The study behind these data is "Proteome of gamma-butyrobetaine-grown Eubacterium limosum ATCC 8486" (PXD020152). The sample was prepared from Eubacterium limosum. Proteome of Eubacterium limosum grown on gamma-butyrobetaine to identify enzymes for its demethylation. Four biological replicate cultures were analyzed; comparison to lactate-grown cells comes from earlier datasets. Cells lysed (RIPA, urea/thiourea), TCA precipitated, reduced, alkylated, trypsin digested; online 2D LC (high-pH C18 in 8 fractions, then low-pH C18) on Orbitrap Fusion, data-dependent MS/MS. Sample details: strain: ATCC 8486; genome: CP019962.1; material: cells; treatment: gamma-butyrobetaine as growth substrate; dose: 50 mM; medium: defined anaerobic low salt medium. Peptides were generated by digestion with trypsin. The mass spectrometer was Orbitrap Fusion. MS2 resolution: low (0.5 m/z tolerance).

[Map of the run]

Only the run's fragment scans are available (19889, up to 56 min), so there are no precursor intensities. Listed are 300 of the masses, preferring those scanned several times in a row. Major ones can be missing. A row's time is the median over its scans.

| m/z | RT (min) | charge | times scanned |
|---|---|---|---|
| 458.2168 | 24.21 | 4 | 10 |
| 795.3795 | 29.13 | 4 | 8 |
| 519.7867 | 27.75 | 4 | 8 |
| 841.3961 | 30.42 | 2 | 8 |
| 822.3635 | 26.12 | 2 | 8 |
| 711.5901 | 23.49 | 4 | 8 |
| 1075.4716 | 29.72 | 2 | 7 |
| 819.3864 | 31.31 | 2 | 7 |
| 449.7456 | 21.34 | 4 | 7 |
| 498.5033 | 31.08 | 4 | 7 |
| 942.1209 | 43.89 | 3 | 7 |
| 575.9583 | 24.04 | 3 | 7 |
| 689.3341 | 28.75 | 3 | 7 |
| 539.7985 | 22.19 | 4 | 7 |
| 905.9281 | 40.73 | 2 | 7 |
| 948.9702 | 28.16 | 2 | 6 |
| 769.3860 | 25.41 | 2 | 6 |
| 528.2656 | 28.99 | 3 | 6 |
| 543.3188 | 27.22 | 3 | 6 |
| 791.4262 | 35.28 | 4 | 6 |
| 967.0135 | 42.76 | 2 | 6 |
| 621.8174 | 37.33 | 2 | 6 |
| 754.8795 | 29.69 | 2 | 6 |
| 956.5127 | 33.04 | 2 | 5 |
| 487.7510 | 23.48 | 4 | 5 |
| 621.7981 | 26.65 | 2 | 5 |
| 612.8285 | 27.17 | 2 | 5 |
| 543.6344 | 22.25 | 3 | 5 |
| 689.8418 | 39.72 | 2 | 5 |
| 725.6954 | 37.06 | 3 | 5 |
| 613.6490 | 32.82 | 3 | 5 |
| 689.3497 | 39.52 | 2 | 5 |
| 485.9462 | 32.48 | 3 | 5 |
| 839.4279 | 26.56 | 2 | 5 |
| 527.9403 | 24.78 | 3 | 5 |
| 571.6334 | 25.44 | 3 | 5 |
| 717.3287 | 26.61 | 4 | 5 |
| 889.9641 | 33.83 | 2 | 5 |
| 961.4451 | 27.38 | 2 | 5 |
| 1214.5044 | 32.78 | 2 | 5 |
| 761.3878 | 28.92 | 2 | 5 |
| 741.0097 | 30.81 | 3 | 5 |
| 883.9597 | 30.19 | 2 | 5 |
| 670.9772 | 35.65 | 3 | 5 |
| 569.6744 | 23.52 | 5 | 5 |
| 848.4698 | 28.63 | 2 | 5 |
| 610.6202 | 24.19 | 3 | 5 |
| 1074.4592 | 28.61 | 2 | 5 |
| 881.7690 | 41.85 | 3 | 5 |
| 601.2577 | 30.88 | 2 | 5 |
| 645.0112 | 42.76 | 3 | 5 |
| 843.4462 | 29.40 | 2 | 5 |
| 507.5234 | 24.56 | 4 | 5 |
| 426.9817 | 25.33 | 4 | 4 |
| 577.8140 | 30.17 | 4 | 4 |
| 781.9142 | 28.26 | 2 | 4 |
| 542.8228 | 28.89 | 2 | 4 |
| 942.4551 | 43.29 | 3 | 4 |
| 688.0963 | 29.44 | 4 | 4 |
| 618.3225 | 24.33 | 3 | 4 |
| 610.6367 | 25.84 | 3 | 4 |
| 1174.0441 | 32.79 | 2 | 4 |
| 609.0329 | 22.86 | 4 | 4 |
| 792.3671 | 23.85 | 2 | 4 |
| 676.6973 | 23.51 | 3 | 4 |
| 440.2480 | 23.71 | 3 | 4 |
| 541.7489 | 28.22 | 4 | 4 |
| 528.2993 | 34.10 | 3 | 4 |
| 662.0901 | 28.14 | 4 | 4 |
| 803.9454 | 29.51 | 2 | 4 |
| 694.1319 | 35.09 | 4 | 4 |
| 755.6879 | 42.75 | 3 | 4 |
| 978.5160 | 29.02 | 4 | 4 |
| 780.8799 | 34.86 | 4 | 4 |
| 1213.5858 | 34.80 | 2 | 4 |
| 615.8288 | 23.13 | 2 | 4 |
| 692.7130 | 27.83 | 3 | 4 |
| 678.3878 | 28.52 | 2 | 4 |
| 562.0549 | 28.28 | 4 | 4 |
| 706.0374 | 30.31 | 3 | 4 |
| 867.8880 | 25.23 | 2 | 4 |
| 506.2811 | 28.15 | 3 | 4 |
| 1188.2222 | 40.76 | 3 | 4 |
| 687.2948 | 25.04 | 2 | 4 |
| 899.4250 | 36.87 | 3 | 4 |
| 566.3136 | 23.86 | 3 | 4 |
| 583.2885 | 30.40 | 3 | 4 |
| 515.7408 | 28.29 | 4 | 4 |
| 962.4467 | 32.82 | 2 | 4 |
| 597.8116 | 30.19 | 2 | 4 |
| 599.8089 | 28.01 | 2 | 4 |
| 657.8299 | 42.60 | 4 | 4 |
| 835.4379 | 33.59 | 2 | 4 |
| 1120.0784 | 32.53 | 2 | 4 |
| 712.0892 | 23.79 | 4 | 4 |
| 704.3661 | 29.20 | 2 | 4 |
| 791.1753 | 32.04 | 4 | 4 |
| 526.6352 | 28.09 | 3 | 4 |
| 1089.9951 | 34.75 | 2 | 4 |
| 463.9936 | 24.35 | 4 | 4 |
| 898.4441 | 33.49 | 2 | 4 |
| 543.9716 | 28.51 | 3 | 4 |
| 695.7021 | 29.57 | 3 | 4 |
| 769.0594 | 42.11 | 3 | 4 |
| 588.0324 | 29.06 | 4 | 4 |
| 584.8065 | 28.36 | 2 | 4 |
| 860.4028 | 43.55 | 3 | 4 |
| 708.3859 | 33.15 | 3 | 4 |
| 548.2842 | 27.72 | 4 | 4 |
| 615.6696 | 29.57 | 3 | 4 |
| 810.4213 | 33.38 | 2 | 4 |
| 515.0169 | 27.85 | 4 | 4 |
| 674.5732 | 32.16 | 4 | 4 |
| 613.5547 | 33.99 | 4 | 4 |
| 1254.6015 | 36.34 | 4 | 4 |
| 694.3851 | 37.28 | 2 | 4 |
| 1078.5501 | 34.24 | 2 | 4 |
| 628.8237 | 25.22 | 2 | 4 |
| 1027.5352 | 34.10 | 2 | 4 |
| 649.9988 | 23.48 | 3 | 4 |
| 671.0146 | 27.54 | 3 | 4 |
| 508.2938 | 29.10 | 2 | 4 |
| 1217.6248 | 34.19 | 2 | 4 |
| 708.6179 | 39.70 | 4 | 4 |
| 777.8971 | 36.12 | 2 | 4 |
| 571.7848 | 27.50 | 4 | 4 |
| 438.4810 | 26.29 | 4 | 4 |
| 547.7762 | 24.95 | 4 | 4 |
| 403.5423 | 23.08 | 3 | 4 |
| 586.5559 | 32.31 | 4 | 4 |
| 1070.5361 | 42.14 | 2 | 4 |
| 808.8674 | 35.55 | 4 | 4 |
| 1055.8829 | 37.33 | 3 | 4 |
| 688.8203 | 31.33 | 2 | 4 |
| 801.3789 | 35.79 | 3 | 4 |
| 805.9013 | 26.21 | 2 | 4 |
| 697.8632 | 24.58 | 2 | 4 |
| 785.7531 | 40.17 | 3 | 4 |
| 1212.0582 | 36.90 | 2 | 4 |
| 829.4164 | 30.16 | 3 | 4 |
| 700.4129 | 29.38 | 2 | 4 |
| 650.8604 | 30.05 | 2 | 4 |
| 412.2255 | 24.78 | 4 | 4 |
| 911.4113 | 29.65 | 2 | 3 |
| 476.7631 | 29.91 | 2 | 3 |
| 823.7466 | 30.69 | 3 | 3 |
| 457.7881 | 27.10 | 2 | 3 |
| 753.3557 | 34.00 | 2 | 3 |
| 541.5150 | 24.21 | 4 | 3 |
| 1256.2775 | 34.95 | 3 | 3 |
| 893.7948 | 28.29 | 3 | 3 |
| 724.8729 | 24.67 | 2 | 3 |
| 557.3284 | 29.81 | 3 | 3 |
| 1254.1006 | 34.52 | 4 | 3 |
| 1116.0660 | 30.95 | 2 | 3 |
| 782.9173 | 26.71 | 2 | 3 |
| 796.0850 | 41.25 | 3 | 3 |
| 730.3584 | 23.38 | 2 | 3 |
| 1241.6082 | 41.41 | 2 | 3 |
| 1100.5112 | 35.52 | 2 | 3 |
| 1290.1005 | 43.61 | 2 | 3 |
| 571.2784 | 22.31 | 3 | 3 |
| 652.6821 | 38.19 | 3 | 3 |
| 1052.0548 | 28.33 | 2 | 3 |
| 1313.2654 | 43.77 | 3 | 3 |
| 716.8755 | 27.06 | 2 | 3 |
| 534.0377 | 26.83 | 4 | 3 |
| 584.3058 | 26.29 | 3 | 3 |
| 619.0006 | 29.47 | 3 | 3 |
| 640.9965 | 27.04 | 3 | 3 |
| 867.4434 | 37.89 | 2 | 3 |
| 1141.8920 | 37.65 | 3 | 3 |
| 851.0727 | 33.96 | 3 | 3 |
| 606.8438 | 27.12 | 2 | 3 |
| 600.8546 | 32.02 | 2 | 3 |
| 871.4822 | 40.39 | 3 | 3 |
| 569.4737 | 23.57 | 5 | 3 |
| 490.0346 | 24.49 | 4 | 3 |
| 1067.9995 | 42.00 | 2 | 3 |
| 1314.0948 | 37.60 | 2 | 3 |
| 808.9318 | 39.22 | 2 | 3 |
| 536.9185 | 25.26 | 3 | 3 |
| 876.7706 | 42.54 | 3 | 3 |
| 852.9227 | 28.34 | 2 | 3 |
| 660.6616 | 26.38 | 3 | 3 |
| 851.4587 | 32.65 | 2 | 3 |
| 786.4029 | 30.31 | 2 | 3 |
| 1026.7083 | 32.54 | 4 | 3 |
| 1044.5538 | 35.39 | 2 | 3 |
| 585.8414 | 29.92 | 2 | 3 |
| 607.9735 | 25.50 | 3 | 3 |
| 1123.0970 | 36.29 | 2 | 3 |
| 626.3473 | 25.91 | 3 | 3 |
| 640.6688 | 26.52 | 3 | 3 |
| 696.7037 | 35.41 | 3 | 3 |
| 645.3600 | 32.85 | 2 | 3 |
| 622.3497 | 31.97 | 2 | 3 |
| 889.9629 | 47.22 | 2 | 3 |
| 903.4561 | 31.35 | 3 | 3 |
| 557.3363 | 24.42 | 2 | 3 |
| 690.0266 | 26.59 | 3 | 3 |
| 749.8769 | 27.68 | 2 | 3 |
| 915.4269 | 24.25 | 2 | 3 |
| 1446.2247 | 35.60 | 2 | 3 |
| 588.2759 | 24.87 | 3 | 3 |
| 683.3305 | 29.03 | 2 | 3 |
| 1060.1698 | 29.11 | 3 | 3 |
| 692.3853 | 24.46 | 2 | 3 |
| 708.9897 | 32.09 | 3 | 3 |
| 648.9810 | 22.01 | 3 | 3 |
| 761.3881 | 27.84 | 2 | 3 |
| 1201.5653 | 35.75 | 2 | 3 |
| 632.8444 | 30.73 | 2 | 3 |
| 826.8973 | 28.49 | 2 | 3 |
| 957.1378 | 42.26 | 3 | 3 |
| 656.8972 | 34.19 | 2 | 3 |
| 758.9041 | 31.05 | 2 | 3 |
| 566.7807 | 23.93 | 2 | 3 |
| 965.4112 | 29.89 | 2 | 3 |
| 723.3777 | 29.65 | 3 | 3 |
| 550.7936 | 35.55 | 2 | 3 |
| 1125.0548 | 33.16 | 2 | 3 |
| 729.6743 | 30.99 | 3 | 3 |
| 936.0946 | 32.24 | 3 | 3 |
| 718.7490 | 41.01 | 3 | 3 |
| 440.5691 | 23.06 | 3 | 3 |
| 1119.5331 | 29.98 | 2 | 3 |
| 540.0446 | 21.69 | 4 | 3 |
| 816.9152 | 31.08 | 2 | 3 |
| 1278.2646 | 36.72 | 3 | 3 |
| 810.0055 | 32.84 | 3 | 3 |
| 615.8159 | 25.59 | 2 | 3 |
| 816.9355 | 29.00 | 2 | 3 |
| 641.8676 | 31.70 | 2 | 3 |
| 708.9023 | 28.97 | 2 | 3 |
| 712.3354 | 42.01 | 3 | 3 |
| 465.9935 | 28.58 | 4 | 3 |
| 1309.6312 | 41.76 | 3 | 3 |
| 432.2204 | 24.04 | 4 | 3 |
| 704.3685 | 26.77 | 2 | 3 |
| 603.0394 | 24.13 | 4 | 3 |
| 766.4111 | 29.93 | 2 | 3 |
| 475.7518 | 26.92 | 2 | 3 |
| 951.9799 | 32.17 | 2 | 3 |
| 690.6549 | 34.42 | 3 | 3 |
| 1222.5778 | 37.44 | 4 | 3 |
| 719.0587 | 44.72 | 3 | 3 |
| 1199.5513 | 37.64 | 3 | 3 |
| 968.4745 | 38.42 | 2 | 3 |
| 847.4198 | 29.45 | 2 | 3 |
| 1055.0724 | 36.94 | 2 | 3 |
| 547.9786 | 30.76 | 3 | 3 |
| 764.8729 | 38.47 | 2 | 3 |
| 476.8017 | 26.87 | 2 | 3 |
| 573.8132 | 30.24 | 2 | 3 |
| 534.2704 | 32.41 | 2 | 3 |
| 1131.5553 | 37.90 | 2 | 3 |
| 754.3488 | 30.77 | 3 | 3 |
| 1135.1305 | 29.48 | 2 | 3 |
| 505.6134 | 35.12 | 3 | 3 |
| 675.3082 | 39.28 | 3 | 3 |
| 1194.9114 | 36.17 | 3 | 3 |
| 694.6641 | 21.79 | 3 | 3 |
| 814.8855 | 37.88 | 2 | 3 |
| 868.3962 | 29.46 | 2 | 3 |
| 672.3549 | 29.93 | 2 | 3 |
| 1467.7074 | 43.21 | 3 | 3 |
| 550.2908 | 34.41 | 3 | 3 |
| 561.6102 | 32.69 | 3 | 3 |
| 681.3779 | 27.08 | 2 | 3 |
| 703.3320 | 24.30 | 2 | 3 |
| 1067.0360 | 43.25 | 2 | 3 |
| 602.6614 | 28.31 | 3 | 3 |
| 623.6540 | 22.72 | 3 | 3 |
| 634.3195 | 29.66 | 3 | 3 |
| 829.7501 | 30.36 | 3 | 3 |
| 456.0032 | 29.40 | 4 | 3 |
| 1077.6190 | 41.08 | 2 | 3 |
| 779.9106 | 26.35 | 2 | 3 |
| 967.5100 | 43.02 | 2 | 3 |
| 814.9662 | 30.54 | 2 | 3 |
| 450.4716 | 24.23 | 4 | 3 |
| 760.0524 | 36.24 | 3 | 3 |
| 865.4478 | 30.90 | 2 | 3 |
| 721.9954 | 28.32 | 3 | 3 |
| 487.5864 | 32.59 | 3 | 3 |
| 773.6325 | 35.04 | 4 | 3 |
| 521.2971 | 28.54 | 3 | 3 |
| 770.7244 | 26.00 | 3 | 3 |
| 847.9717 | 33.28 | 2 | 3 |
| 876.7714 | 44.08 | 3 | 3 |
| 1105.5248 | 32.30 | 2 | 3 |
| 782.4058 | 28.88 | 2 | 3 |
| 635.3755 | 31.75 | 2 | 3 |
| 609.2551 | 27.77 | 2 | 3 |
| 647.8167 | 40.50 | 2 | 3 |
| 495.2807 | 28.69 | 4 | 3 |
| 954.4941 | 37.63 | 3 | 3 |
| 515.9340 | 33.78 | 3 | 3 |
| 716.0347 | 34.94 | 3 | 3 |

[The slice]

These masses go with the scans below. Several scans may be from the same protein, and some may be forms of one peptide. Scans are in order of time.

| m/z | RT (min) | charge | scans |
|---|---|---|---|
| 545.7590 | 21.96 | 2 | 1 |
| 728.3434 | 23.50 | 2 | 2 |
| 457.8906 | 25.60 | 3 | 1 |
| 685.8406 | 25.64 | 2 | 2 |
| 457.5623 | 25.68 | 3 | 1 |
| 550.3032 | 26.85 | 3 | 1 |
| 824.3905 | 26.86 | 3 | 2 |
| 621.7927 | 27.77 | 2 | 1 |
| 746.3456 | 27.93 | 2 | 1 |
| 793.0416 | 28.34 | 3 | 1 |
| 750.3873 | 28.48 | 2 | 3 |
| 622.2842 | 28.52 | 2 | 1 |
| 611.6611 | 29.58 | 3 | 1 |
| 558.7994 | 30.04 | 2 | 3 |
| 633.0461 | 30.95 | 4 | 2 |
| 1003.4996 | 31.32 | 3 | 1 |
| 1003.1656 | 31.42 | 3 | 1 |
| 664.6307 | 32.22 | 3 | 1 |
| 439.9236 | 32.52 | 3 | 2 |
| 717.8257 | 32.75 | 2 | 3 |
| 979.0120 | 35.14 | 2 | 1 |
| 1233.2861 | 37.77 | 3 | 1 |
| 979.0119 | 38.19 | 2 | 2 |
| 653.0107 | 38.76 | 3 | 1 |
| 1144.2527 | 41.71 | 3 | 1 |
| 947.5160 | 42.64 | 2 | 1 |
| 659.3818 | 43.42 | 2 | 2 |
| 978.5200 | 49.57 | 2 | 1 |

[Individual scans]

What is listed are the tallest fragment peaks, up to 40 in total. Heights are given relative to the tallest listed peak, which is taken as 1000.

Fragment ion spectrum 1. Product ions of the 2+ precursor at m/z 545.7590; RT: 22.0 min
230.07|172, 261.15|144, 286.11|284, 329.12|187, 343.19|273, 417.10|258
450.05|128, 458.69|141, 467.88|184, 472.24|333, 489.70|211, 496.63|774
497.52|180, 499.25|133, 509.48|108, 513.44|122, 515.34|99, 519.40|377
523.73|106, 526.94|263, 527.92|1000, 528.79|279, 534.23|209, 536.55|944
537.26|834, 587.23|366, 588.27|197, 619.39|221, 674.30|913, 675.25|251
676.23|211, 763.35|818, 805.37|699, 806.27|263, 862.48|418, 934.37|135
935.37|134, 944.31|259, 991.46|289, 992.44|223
Assigned peaks:
ion	m/z
b3	286.11
y3	343.19
b4	417.10
y8^2	467.88
y4	472.24
y9^2	496.63
prec-18^2	536.55
y5	587.23
y6	674.30
y6 13C	675.25
y7	805.37
y7 13C	806.27
y8	934.37
b9	944.31
y9	991.46
y9 13C	992.44
ID: VGEMSDEPVK (confident, 99%)
Protein: Foldase (B2M23_20315, A0AAC9W4V7)

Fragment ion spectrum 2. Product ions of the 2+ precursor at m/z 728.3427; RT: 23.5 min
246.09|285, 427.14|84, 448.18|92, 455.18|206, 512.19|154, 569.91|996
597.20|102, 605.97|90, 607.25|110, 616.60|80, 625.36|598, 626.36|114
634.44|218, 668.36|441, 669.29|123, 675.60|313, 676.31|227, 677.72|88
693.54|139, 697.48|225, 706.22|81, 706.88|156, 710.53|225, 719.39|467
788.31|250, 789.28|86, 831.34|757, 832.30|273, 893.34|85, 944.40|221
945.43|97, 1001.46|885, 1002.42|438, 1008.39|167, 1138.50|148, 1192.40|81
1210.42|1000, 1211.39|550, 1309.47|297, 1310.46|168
Assigned peaks:
ion	m/z
y2	246.09
a4	427.14
y4	448.18
b4	455.18
b5	512.19
y10^2	569.91
a6	597.20
b6-18	607.25
b6 or y11-18^2	625.36
y11^2	634.44
y6	668.36
y6 13C	669.29
y12^2	677.72
prec-18^2	719.39
b7	788.31
b7 13C	789.28
y7	831.34
y7 13C	832.30
y8	944.40
y8 13C	945.43
y9	1001.46
y9 13C	1002.42
b9	1008.39
y10	1138.50
b11-18	1192.40
b11	1210.42
b11 13C	1211.39
b12	1309.47
b12 13C	1310.46
ID: TSEHGIYGYSDVK (confident, 99%)
Protein: cysteine-S-conjugate beta-lyase (B2M23_08260, A0AAC9W309)

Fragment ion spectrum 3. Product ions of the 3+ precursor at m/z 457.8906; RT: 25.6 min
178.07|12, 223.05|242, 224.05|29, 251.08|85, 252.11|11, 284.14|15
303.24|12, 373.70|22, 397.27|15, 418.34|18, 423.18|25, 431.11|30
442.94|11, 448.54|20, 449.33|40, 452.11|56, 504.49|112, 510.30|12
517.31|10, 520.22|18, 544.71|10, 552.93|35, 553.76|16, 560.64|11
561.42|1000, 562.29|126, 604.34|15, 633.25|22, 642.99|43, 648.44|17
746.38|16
Assigned peaks:
ion	m/z
a2	223.05
b2	251.08
y6^2	373.70
y7^2	431.11
prec-18^3	452.11
y8^2	504.49
y9^2	561.42
y10^2	642.99
ID: SYNFDEVVN[+0.9840]RK (confident, 98%)
Protein: cysteine-S-conjugate beta-lyase (B2M23_08260, A0AAC9W309)

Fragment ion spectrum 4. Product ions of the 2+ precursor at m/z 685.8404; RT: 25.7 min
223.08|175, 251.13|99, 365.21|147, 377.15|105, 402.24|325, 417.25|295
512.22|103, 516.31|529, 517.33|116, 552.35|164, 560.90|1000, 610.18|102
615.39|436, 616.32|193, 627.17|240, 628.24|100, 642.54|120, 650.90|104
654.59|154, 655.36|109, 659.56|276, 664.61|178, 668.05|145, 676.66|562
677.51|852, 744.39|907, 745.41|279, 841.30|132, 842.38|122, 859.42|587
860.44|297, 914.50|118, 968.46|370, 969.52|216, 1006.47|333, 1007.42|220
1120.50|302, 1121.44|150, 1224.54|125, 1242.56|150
Assigned peaks:
ion	m/z
a2	223.08
b2	251.13
b3	365.21
y3	417.25
b4	512.22
y4	516.31
y4 13C	517.33
y9^2	560.90
b5-17	610.18
y5	615.39
y5 13C	616.32
b5	627.17
b5 13C	628.24
y10^2	642.54
prec-18^2	676.66
y6	744.39
y6 13C	745.41
y7	859.42
y7 13C	860.44
y8	1006.47
y8 13C	1007.42
y9	1120.50
y9 13C	1121.44
b10	1224.54
ID: SYNFDEVVNRK (confident, 99%)
Protein: cysteine-S-conjugate beta-lyase (B2M23_08260, A0AAC9W309)

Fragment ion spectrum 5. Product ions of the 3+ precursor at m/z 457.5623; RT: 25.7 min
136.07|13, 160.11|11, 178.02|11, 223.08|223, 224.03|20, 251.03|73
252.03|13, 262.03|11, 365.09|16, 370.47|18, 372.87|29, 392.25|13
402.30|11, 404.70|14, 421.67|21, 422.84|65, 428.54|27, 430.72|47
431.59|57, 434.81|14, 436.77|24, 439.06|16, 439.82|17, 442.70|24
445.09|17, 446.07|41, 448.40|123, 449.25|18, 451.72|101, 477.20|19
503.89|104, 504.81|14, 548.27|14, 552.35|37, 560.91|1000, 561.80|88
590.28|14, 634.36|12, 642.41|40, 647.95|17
The same neutral mass as scan 4, in a different charge state and at about the same time. The peaks in common include that scan's b2, y9^2 and y10^2.
Assigned peaks:
ion	m/z
a2	223.08
b2	251.03
y6^2	372.87
prec-18^3	451.72
y8^2	503.89
y9^2	560.91
y10^2	642.41
ID: SYNFDEVVNRK (confident, 99%)
Protein: cysteine-S-conjugate beta-lyase (B2M23_08260, A0AAC9W309)

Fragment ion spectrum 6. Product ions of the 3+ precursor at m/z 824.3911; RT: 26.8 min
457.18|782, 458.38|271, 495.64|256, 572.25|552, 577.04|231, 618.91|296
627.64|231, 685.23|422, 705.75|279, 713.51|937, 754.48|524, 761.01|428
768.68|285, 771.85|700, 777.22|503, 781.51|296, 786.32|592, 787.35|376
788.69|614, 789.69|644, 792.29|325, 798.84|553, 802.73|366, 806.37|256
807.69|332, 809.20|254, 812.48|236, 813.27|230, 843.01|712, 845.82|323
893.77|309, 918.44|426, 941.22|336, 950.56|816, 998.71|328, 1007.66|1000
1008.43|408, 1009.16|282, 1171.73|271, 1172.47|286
Assigned peaks: -
ID: none found

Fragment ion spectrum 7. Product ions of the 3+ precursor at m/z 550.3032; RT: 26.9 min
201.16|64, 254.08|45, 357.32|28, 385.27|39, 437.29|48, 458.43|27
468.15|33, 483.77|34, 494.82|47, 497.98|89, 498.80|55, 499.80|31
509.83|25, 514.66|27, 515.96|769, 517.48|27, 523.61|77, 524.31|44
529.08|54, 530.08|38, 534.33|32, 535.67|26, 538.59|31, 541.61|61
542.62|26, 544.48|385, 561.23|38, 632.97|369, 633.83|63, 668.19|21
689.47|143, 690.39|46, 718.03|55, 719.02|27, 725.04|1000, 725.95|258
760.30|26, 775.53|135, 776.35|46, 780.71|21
Assigned peaks:
ion	m/z
b2	201.16
b4	385.27
y8^2	437.29
y9^2	494.82
prec-18^3	544.48
y11^2	632.97
y12^2	689.47
y13^2	725.04
y14^2	775.53
ID: VTAIYLDGSSEPLKR (fairly confident, 90%)
Protein: Bifunctional metallophosphatase/5'-nucleotidase (B2M23_11945, A0AAC9QV12)

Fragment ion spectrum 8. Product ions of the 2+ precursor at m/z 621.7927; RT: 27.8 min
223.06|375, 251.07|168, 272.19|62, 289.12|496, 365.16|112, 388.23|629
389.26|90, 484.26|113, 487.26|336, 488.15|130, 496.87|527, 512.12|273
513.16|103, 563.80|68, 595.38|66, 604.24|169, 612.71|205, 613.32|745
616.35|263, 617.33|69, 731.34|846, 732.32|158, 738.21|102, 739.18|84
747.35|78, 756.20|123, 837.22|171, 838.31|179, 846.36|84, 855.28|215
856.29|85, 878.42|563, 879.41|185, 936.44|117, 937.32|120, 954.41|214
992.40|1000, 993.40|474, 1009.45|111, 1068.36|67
Compared with scan 4, the neutral mass is about 128.10 Da lighter. Shared peaks include that scan's b2, b3 and b4. Shifted by that mass: that scan's y3 to 289.12 (y2 here), y4 to 388.23 (y3 here), y5 to 487.26 (y4 here), y6 to 616.35 (y5 here), y7 to 731.34 (y6 here).
Assigned peaks:
ion	m/z
a2	223.06
b2	251.07
y2-17	272.19
y2	289.12
b3	365.16
y3	388.23
y3 13C	389.26
a4	484.26
y4	487.26
y4 13C	488.15
y8^2	496.87
b4	512.12
b4 13C	513.16
prec-18^2	612.71
y5	616.35
y5 13C	617.33
y6	731.34
y6 13C	732.32
b6-18	738.21
b6	756.20
b7-18	837.22
b7-17	838.31
b7	855.28
b7 13C	856.29
y7	878.42
y7 13C	879.41
b8-18	936.44
b8-17	937.32
b8	954.41
y8	992.40
y8 13C	993.40
b9	1068.36
ID: SYNFDEVVNR (confident, 99%)
Protein: cysteine-S-conjugate beta-lyase (B2M23_08260, A0AAC9W309)

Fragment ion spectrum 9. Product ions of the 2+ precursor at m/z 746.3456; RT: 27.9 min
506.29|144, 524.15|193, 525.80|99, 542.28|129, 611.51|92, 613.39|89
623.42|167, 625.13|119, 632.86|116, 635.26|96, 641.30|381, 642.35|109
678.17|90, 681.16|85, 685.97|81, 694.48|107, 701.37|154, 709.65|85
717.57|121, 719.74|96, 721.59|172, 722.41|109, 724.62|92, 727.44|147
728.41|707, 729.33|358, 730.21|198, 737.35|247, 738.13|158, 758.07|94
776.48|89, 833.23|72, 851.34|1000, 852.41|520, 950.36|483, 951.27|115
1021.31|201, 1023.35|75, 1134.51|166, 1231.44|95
Assigned peaks:
ion	m/z
prec-18^2	737.35
y10	1134.51
ID: NGWRLSGENSEDK (tentative, 45%)
Protein: L-carnitine/gamma-butyrobetaine antiporter (caiT_1, A0A6N2YYB2), if the peptide is right

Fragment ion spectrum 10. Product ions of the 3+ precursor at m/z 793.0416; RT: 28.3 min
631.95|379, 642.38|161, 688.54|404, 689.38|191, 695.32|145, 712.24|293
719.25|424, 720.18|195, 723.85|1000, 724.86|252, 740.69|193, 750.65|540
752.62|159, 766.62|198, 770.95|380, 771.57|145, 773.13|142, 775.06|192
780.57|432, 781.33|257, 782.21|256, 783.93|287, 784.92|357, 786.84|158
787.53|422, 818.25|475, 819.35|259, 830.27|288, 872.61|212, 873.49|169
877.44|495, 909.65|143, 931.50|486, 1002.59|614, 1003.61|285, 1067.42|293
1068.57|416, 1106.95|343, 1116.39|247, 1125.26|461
Assigned peaks:
ion	m/z
b10^2	631.95
b11^2	688.54
y18^3	712.24
y6	719.25
y6 13C	720.18
b12^2	723.85
y19^3	750.65
b13^2	780.57
y7	818.25
y7 13C	819.35
b14^2	830.27
y8	931.50
y9	1002.59
y9 13C	1003.61
y18^2	1067.42
y19^2	1125.26
ID: KDHEDESEEYLALVEDAKEK (fairly confident, 90%)
Protein: Foldase (B2M23_20315, A0AAC9W4V7)

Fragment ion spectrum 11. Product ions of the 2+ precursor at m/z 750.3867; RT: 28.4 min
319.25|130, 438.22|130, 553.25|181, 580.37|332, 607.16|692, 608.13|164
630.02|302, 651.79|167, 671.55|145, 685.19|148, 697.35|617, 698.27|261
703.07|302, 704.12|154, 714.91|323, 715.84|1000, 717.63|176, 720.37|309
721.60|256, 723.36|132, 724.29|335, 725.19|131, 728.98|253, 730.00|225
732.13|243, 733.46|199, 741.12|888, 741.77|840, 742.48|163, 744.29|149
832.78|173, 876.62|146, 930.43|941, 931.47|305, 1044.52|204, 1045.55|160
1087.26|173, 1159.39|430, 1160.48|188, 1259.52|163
Assigned peaks:
ion	m/z
y3	319.25
b4-17	438.22
b5-17	553.25
y10^2	580.37
y5	607.16
y5 13C	608.13
y11^2	630.02
y6	720.37
prec-18^2	741.12
y8	930.43
y8 13C	931.47
y10	1159.39
y10 13C	1160.48
ID: QLVNN[+0.9840]PLIC[+57.0215]QSGR (leaning, 70%) / QLVN[+0.9840]NPLIC[+57.0215]QSGR (doubtful, 30%)
Same sequence; the site is what is uncertain.
Protein: cysteine-S-conjugate beta-lyase (B2M23_08260, A0AAC9W309)

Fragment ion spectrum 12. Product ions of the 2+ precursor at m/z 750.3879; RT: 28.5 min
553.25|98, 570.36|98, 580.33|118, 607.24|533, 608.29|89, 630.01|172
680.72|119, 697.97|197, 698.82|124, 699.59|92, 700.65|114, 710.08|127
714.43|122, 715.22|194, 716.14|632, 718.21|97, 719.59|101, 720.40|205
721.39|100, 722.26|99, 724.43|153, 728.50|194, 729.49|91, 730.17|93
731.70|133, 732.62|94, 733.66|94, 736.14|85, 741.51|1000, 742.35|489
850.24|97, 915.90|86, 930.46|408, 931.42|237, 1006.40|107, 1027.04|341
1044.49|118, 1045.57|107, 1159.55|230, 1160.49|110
Assigned peaks:
ion	m/z
b5-17	553.25
b5	570.36
y10^2	580.33
y5	607.24
y5 13C	608.29
y11^2	630.01
y6	720.40
y6 13C	721.39
prec-18^2	741.51
y8	930.46
y8 13C	931.42
y10	1159.55
y10 13C	1160.49
ID: QLVNN[+0.9840]PLIC[+57.0215]QSGR (tentative, 60%) / QLVN[+0.9840]NPLIC[+57.0215]QSGR (tentative, 40%)
Same sequence; the site is what is uncertain.
Protein: cysteine-S-conjugate beta-lyase (B2M23_08260, A0AAC9W309)

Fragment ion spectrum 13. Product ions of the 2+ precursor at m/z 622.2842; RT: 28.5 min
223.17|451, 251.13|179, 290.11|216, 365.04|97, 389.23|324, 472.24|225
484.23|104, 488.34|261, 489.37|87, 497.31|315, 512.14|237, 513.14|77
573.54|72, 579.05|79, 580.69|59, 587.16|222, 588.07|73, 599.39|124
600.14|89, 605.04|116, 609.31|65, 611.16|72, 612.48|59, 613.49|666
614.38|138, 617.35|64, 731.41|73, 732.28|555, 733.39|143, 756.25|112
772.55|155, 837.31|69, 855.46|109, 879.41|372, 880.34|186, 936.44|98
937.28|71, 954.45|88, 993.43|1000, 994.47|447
Relative to scan 8, the neutral mass is about 0.98 Da heavier. The peaks in common include that scan's b2, b3, b4, b6, b7, b8 and y8^2.
Assigned peaks:
ion	m/z
a2	223.17
b2	251.13
y2	290.11
b3	365.04
y3	389.23
a4	484.23
y4	488.34
y4 13C	489.37
y8^2	497.31
b4	512.14
b4 13C	513.14
b5-18	609.31
prec-18^2	613.49
y5	617.35
y6	732.28
y6 13C	733.39
b6	756.25
b7-18	837.31
b7	855.46
y7	879.41
y7 13C	880.34
b8-18	936.44
b8	954.45
y8	993.43
y8 13C	994.47
ID: SYNFDEVVN[+0.9840]R (confident, 99%)
Protein: cysteine-S-conjugate beta-lyase (B2M23_08260, A0AAC9W309)

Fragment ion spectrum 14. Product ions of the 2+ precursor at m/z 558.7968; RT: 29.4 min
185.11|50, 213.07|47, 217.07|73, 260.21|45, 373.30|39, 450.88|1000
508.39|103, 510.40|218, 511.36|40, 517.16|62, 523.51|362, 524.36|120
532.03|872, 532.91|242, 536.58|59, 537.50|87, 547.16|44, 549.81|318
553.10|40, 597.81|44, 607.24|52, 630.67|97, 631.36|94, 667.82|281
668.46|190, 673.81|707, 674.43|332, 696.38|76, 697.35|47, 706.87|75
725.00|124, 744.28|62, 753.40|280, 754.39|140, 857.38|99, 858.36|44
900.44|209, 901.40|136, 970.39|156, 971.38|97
Assigned peaks:
ion	m/z
b2	217.07
y2	260.21
y3	373.30
y7^2	450.88
y8^2	508.39
y4	510.40
y4 13C	511.36
prec-18^2	549.81
b5	607.24
y5	696.38
b6	744.28
y6	753.40
y6 13C	754.39
b7	857.38
b7 13C	858.36
y7	900.44
y7 13C	901.40
b8	970.39
b8 13C	971.38
ID: TDFGWHIIK (confident, 99%)
Protein: Foldase (B2M23_20315, A0AAC9W4V7)

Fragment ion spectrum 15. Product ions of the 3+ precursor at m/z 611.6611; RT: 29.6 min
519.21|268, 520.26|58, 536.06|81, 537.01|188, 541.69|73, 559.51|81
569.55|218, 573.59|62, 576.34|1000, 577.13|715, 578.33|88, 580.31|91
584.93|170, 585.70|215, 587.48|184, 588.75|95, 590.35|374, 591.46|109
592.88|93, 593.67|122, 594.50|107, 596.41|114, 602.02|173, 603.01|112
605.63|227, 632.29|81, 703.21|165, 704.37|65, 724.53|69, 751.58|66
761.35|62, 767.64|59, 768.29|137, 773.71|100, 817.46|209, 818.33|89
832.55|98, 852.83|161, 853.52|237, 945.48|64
Assigned peaks: -
ID: no confident match

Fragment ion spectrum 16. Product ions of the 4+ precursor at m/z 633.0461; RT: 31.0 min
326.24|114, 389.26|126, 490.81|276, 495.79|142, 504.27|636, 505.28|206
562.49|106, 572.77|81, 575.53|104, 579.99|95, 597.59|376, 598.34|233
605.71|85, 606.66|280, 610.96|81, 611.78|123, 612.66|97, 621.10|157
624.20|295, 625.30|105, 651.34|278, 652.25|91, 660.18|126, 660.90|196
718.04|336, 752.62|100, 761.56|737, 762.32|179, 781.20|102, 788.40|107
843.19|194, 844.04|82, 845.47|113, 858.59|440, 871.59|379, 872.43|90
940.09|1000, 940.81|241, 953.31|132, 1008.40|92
Assigned peaks:
ion	m/z
y5^2	326.24
y3	389.26
y4	504.27
y4 13C	505.28
y13^3	562.49
b15^3	572.77
b11^2	605.71
y9^2	610.96
y5	651.34
y5 13C	652.25
y11^2	718.04
y12^2	761.56
y19^3	781.20
b7	788.40
y13^2	843.19
b8	845.47
b15^2	858.59
y14^2	871.59
b16^2	940.09
y15^2	953.31
b9	1008.40
ID: TSEHGIYGYSDVKYDYFDTLR (confident, 99%)
Protein: cysteine-S-conjugate beta-lyase (B2M23_08260, A0AAC9W309)

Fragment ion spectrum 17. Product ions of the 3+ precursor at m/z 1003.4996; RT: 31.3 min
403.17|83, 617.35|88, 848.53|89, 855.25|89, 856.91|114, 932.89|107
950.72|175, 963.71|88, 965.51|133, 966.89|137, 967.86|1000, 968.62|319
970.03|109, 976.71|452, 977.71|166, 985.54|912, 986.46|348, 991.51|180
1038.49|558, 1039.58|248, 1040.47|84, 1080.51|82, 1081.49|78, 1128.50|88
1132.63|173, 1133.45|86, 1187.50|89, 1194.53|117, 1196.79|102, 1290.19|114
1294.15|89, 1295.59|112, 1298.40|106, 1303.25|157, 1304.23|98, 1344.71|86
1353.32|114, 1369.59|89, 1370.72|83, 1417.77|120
Assigned peaks:
ion	m/z
y3	403.17
y5	617.35
y16^2	855.25
b17^2	856.91
y8	965.51
y18^2	985.54
b10	1038.49
b10 13C	1039.58
y9	1080.51
y21^2	1128.50
b23-17^2 or b23-18^2	1187.50
y10	1194.53
b25-18^2	1294.15
y11	1295.59
b25^2	1303.25
b13	1369.59
b13 13C	1370.72
ID: DTGRPILEGVPYAGGTQTNN[+0.9840]GQYTIVER with an M+1 precursor (leaning, 65%)
Protein: Bifunctional metallophosphatase/5'-nucleotidase (B2M23_11945, A0AAC9QV12), if the peptide is right

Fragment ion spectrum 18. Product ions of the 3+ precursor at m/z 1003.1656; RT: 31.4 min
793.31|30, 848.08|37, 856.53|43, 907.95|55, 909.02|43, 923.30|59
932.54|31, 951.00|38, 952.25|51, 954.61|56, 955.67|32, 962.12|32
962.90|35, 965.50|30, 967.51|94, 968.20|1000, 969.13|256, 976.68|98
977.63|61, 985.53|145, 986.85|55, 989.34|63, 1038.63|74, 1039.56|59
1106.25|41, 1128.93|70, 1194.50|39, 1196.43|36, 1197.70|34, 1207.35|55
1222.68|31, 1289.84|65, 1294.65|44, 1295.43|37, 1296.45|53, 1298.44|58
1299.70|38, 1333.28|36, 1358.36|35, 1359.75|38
Assigned peaks:
ion	m/z
y8	965.50
y18-18^2	976.68
y18^2	985.53
b10	1038.63
b10 13C	1039.56
y10	1194.50
ID: DTGRPILEGVPYAGGTQTNN[+0.9840]GQYTIVER (tentative, 55%) / DTGRPILEGVPYAGGTQTN[+0.9840]NGQYTIVER (doubtful, 10%)
Same sequence; the site is what is uncertain.
Protein: Bifunctional metallophosphatase/5'-nucleotidase (B2M23_11945, A0AAC9QV12), if the peptide is right

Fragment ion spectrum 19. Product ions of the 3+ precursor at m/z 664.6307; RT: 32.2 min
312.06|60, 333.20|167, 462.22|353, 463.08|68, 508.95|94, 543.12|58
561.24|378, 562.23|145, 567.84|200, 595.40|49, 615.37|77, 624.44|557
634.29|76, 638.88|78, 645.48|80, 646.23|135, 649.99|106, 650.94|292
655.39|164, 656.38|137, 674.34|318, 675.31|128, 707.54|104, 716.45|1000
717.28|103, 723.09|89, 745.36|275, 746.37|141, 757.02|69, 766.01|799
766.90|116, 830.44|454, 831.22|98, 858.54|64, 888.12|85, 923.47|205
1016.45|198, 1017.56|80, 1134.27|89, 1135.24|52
Assigned peaks:
ion	m/z
y3	333.20
y4	462.22
y4 13C	463.08
y5-18	543.12
y5	561.24
y5 13C	562.23
b9^2	567.84
b10-18^2	615.37
b10^2	624.44
b11-18^2	650.94
y6	674.34
y6 13C	675.31
b12-18^2	707.54
b12^2	716.45
y7	745.36
y7 13C	746.37
b13-18^2	757.02
b13^2	766.01
b14^2	830.44
y8	858.54
b15^2	888.12
b16^2	923.47
b9	1134.27
b9 13C	1135.24
ID: DHEDESEEYLALVEDAK (confident, 99%)
Protein: Foldase (B2M23_20315, A0AAC9W4V7)

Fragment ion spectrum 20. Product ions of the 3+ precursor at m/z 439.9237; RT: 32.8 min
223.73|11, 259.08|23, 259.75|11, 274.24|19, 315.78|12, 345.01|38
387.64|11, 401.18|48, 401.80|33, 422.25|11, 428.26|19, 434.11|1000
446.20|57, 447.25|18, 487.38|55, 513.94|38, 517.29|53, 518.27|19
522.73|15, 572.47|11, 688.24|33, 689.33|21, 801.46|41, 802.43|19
Assigned peaks:
ion	m/z
y5^2	259.08
b8^2	401.18
prec-18^3	434.11
y4	446.20
y4 13C	447.25
b10^2	487.38
b11-18^2	513.94
y5	517.29
y5 13C	518.27
b7	688.24
b8	801.46
b8 13C	802.43
ID: TPGVVYAIATAVR (fairly confident, 90%)
Protein: cysteine-S-conjugate beta-lyase (B2M23_08260, A0AAC9W309)

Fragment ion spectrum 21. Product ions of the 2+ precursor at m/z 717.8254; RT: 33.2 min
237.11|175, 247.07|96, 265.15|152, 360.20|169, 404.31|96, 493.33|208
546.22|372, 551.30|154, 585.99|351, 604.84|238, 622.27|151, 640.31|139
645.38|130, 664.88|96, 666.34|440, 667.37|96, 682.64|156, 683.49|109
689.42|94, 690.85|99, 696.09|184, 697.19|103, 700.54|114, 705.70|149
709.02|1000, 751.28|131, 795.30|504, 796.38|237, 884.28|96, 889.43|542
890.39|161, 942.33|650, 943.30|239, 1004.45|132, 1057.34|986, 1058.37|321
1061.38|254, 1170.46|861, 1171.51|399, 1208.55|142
Assigned peaks:
ion	m/z
a2	237.11
b2-18	247.07
b2	265.15
b3-18	360.20
y3	404.31
b4	493.33
y4	551.30
y9^2	585.99
b5-18	622.27
b5	640.31
y5	666.34
y5 13C	667.37
prec-18^2	709.02
b6-18	751.28
y6	795.30
y6 13C	796.38
b7	884.28
y7	942.33
y7 13C	943.30
y8	1057.34
y8 13C	1058.37
y9	1170.46
y9 13C	1171.51
ID: YTIDFEDFEQK (confident, 99%)
Protein: cysteine-S-conjugate beta-lyase (B2M23_08260, A0AAC9W309)

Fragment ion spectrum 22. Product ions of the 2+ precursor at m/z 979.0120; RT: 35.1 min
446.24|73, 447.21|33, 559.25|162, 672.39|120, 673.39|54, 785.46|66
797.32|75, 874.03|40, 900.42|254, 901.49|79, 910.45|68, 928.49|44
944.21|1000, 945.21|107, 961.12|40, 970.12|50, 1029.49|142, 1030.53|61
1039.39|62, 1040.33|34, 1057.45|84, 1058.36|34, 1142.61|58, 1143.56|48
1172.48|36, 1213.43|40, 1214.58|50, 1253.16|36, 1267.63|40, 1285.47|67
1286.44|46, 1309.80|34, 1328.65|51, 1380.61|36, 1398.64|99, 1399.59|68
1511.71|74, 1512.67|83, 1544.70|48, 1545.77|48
Assigned peaks:
ion	m/z
y4	446.24
y5	559.25
y6	672.39
y6 13C	673.39
y7	785.46
b8-18	797.32
y8	900.42
y8 13C	901.49
b9-18	910.45
b9	928.49
prec-18^2	970.12
y9	1029.49
y9 13C	1030.53
b10-18	1039.39
b10-18 13C	1040.33
b10	1057.45
b10 13C	1058.36
y10	1142.61
y10 13C	1143.56
b11	1172.48
b12-18	1267.63
b12	1285.47
b12 13C	1286.44
y12	1328.65
b13-18	1380.61
b13	1398.64
b13 13C	1399.59
b14	1511.71
b14 13C	1512.67
y14	1544.70
y14 13C	1545.77
ID: ELGLSEDALEN[+0.9840]LIINNAK (confident, 99%)
Protein: cysteine-S-conjugate beta-lyase (B2M23_08260, A0AAC9W309)

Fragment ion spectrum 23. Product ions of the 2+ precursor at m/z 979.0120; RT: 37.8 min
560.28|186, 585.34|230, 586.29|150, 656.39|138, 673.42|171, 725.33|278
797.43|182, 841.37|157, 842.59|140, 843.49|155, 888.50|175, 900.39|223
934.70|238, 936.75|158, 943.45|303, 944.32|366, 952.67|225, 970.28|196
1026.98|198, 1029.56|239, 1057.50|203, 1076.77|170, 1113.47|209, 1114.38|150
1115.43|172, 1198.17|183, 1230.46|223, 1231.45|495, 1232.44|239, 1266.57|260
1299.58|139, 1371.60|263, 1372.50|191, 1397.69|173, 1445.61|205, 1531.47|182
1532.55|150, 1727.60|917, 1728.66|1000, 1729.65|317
Assigned peaks:
ion	m/z
y5	560.28
y6	673.42
b8-18	797.43
y8	900.39
prec-18^2	970.28
y9	1029.56
b10	1057.50
b12-18	1266.57
b13	1397.69
ID: ELGLSEDALENLIINN[+0.9840]AK (doubtful, 25%) / ELGLSEDALENLIIN[+0.9840]NAK (doubtful, 25%)
Same sequence; the site is what is uncertain.
Protein: cysteine-S-conjugate beta-lyase (B2M23_08260, A0AAC9W309), if the peptide is right

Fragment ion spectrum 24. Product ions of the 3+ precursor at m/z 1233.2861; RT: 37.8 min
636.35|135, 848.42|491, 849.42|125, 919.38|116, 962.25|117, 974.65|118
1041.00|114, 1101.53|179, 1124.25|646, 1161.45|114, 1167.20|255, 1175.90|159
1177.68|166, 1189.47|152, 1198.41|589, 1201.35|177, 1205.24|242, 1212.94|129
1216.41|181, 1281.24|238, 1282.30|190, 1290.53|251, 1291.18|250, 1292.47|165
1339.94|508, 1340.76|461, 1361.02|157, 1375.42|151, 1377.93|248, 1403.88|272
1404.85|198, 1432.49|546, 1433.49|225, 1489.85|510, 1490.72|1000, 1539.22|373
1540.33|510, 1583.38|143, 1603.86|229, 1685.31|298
Assigned peaks:
ion	m/z
y6	636.35
y8	848.42
y8 13C	849.42
y17^2	919.38
y18-18^2	974.65
y19^2	1041.00
b11-18	1101.53
y22^2	1175.90
y11	1189.47
y24-18^2	1281.24
y24^2	1290.53
y25^2	1339.94
y26^2	1375.42
y27^2	1403.88
y28^2	1432.49
y29^2	1489.85
y30^2	1539.22
y32^2	1685.31
ID: TVEYQVDGGAVQTGVLDENSVLSFDLLPDGPHGIR (fairly confident, 90%)
Protein: Bifunctional metallophosphatase/5'-nucleotidase (B2M23_11945, A0AAC9QV12)

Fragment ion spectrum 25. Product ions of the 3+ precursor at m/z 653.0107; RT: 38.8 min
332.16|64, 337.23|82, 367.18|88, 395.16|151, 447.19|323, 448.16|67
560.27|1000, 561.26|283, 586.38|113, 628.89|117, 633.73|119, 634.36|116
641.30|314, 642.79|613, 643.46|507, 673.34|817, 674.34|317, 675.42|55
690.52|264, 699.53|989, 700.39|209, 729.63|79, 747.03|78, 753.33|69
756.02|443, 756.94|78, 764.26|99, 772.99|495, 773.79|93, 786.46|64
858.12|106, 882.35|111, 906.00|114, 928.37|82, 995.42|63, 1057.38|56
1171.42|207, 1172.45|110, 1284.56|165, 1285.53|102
Assigned peaks:
ion	m/z
y3	332.16
y6^2	337.23
b4-18	395.16
y4	447.19
y4 13C	448.16
y5	560.27
y5 13C	561.26
b11^2	586.38
b12-18^2	633.73
b12^2	642.79
y6	673.34
y6 13C	674.34
b13-18^2	690.52
b13^2	699.53
y13^2	729.63
b14-18^2	747.03
b14^2	756.02
y14^2	772.99
y7	786.46
y16^2	858.12
b9	928.37
b10	1057.38
b11	1171.42
b11 13C	1172.45
b12	1284.56
b12 13C	1285.53
ID: ELGLSEDALENLIIN[+0.9840]NAK (leaning, 75%) / ELGLSEDALENLIINN[+0.9840]AK (doubtful, 20%)
Same sequence; the site is what is uncertain.
Protein: cysteine-S-conjugate beta-lyase (B2M23_08260, A0AAC9W309)

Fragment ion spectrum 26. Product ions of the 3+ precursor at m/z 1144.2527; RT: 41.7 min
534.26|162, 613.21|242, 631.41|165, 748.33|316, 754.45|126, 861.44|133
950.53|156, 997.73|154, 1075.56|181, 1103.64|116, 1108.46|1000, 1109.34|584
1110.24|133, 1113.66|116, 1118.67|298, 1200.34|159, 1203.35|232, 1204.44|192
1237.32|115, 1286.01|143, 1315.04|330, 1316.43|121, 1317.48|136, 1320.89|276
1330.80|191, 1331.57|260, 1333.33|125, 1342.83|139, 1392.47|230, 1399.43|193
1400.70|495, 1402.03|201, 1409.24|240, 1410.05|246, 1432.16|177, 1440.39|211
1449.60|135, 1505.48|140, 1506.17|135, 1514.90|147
Assigned peaks:
ion	m/z
y5	534.26
y7	748.33
y8	861.44
b20^2	950.53
y10	1075.56
y12	1203.35
y12 13C	1204.44
b27^2	1286.01
y28^2	1330.80
y13	1331.57
b28-18^2	1333.33
b29^2	1392.47
y14-18	1400.70
b30-18^2	1440.39
b30^2	1449.60
b31^2	1514.90
ID: TENTLLVDAGDATQGGTLAALSQGADVITLMNAAK (fairly confident, 90%)
Protein: Bifunctional metallophosphatase/5'-nucleotidase (B2M23_11945, A0AAC9QV12)

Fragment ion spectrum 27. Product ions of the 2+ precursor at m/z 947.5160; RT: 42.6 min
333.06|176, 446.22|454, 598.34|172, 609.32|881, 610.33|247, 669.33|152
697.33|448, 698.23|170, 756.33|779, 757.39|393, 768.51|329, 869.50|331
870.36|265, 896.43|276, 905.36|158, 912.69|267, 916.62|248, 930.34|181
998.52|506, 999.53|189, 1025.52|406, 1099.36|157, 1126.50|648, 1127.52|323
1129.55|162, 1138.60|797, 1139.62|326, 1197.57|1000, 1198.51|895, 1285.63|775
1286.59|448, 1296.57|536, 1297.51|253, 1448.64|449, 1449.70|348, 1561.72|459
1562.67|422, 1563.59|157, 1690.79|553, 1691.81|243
Assigned peaks:
ion	m/z
y3	333.06
y4	446.22
b5	598.34
y5	609.32
y5 13C	610.33
a6	669.33
b6	697.33
b6 13C	698.23
y6	756.33
y6 13C	757.39
b7	768.51
y7	869.50
b8	896.43
y8	998.52
y8 13C	999.53
b9	1025.52
y9	1126.50
y9 13C	1127.52
b10	1138.60
b10 13C	1139.62
y10	1197.57
y10 13C	1198.51
b11	1285.63
b11 13C	1286.59
y11	1296.57
y11 13C	1297.51
b12	1448.64
b12 13C	1449.70
b13	1561.72
b13 13C	1562.67
b14	1690.79
b14 13C	1691.81
ID: LLEELVAQELFYLEGK (confident, 99%)
Protein: Foldase (B2M23_20315, A0AAC9W4V7)

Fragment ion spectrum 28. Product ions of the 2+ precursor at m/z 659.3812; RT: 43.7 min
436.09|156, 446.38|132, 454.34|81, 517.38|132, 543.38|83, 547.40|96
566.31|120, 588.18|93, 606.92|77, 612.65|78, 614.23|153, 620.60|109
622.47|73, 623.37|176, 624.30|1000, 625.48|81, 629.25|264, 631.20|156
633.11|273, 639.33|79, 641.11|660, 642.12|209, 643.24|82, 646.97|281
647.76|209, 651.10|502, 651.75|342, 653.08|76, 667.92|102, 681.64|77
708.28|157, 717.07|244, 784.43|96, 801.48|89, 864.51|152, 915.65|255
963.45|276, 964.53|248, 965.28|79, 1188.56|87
Same neutral mass as scan 20, in a different charge state, but 11 min later. The peaks in common include that scan's b8, y4 and y5.
Assigned peaks:
ion	m/z
y4	446.38
b5	454.34
y5	517.38
y6-18	612.65
b8	801.48
y8	864.51
y9	963.45
ID: TPGVVYAIATAVR (fairly confident, 90%)
Protein: cysteine-S-conjugate beta-lyase (B2M23_08260, A0AAC9W309)

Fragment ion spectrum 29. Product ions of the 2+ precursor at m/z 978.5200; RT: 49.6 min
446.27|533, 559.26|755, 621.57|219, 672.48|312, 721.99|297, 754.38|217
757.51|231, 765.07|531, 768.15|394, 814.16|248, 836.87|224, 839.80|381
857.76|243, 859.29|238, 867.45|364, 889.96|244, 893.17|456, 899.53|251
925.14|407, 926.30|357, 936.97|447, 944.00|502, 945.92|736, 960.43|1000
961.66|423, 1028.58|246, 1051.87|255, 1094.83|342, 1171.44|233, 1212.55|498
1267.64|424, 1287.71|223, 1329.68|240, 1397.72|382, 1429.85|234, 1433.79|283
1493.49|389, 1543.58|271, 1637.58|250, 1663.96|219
Compared with scan 22, this peptide measures about 0.98 Da lighter. The peaks in common include scan 22's y4, y5 and y6.
Assigned peaks:
ion	m/z
y4	446.27
y5	559.26
y6	672.48
y16^2	857.76
y8	899.53
y9	1028.58
b11	1171.44
y11	1212.55
b12-17	1267.64
b13	1397.72
y14	1543.58
ID: ELGLSEDALENLIINNAK (confident, 99%)
Protein: cysteine-S-conjugate beta-lyase (B2M23_08260, A0AAC9W309)

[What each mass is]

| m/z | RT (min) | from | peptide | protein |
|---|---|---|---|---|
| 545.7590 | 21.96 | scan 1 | VGEMSDEPVK | Foldase (A0AAC9W4V7) |
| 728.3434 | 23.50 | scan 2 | TSEHGIYGYSDVK | cysteine-S-conjugate beta-lyase (A0AAC9W309) |
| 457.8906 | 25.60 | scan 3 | SYNFDEVVN[+0.9840]RK | cysteine-S-conjugate beta-lyase (A0AAC9W309) |
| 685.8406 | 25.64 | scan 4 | SYNFDEVVNRK | cysteine-S-conjugate beta-lyase (A0AAC9W309) |
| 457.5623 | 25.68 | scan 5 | SYNFDEVVNRK | cysteine-S-conjugate beta-lyase (A0AAC9W309) |
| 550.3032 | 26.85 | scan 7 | VTAIYLDGSSEPLKR | Bifunctional metallophosphatase/5'-nucleotidase (A0AAC9QV12) |
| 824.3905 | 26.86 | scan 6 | no label | - |
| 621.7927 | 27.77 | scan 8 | SYNFDEVVNR | cysteine-S-conjugate beta-lyase (A0AAC9W309) |
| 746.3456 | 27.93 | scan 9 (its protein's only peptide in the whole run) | NGWRLSGENSEDK (only a guess) | L-carnitine/gamma-butyrobetaine antiporter (A0A6N2YYB2), if the peptide is right (rests on one peptide) |
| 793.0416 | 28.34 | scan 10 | KDHEDESEEYLALVEDAKEK | Foldase (A0AAC9W4V7) |
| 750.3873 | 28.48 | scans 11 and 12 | QLVNN[+0.9840]PLIC[+57.0215]QSGR (site uncertain) | cysteine-S-conjugate beta-lyase (A0AAC9W309) |
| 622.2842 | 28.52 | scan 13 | SYNFDEVVN[+0.9840]R | cysteine-S-conjugate beta-lyase (A0AAC9W309) |
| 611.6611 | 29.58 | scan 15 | no label | - |
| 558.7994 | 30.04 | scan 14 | TDFGWHIIK | Foldase (A0AAC9W4V7) |
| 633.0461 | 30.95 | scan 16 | TSEHGIYGYSDVKYDYFDTLR | cysteine-S-conjugate beta-lyase (A0AAC9W309) |
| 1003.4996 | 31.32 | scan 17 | DTGRPILEGVPYAGGTQTNN[+0.9840]GQYTIVER with an M+1 precursor (uncertain) | Bifunctional metallophosphatase/5'-nucleotidase (A0AAC9QV12), if the peptide is right |
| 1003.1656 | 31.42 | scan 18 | DTGRPILEGVPYAGGTQTNN[+0.9840]GQYTIVER (uncertain) | Bifunctional metallophosphatase/5'-nucleotidase (A0AAC9QV12), if the peptide is right |
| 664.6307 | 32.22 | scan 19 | DHEDESEEYLALVEDAK | Foldase (A0AAC9W4V7) |
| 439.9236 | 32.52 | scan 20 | TPGVVYAIATAVR | cysteine-S-conjugate beta-lyase (A0AAC9W309) |
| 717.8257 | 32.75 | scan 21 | YTIDFEDFEQK | cysteine-S-conjugate beta-lyase (A0AAC9W309) |
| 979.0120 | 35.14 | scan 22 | ELGLSEDALEN[+0.9840]LIINNAK | cysteine-S-conjugate beta-lyase (A0AAC9W309) |
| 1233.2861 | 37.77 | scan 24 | TVEYQVDGGAVQTGVLDENSVLSFDLLPDGPHGIR | Bifunctional metallophosphatase/5'-nucleotidase (A0AAC9QV12) |
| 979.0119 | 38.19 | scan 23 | ELGLSEDALENLIINN[+0.9840]AK (only a guess) | cysteine-S-conjugate beta-lyase (A0AAC9W309), if the peptide is right |
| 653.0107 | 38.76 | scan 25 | ELGLSEDALENLIIN[+0.9840]NAK (site uncertain) | cysteine-S-conjugate beta-lyase (A0AAC9W309) |
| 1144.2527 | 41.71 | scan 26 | TENTLLVDAGDATQGGTLAALSQGADVITLMNAAK | Bifunctional metallophosphatase/5'-nucleotidase (A0AAC9QV12) |
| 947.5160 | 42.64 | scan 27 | LLEELVAQELFYLEGK | Foldase (A0AAC9W4V7) |
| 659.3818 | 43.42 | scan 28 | TPGVVYAIATAVR | cysteine-S-conjugate beta-lyase (A0AAC9W309) |
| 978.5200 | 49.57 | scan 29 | ELGLSEDALENLIINNAK | cysteine-S-conjugate beta-lyase (A0AAC9W309) |

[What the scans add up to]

- Scans 1, 10, 14, 19 and 27: 5 peptides of Foldase (B2M23_20315, A0AAC9W4V7). These scans cover residues 43-78 and 183-201 of its 253 residues.
- Scans 2, 3, 4, 5, 8, 11, 12, 13, 16, 20, 21, 22, 25, 28 and 29: 8 peptides of cysteine-S-conjugate beta-lyase (B2M23_08260, A0AAC9W309). These scans cover residues 2-12, 54-74, 93-105, 134-157 and 332-349 of its 391 residues. Scan 23 may belong here too.
- Scans 7, 24 and 26: 3 peptides of Bifunctional metallophosphatase/5'-nucleotidase (B2M23_11945, A0AAC9QV12). These scans cover residues 110-144, 532-546 and 641-675 of its 769 residues. Scans 17 and 18 may belong here too.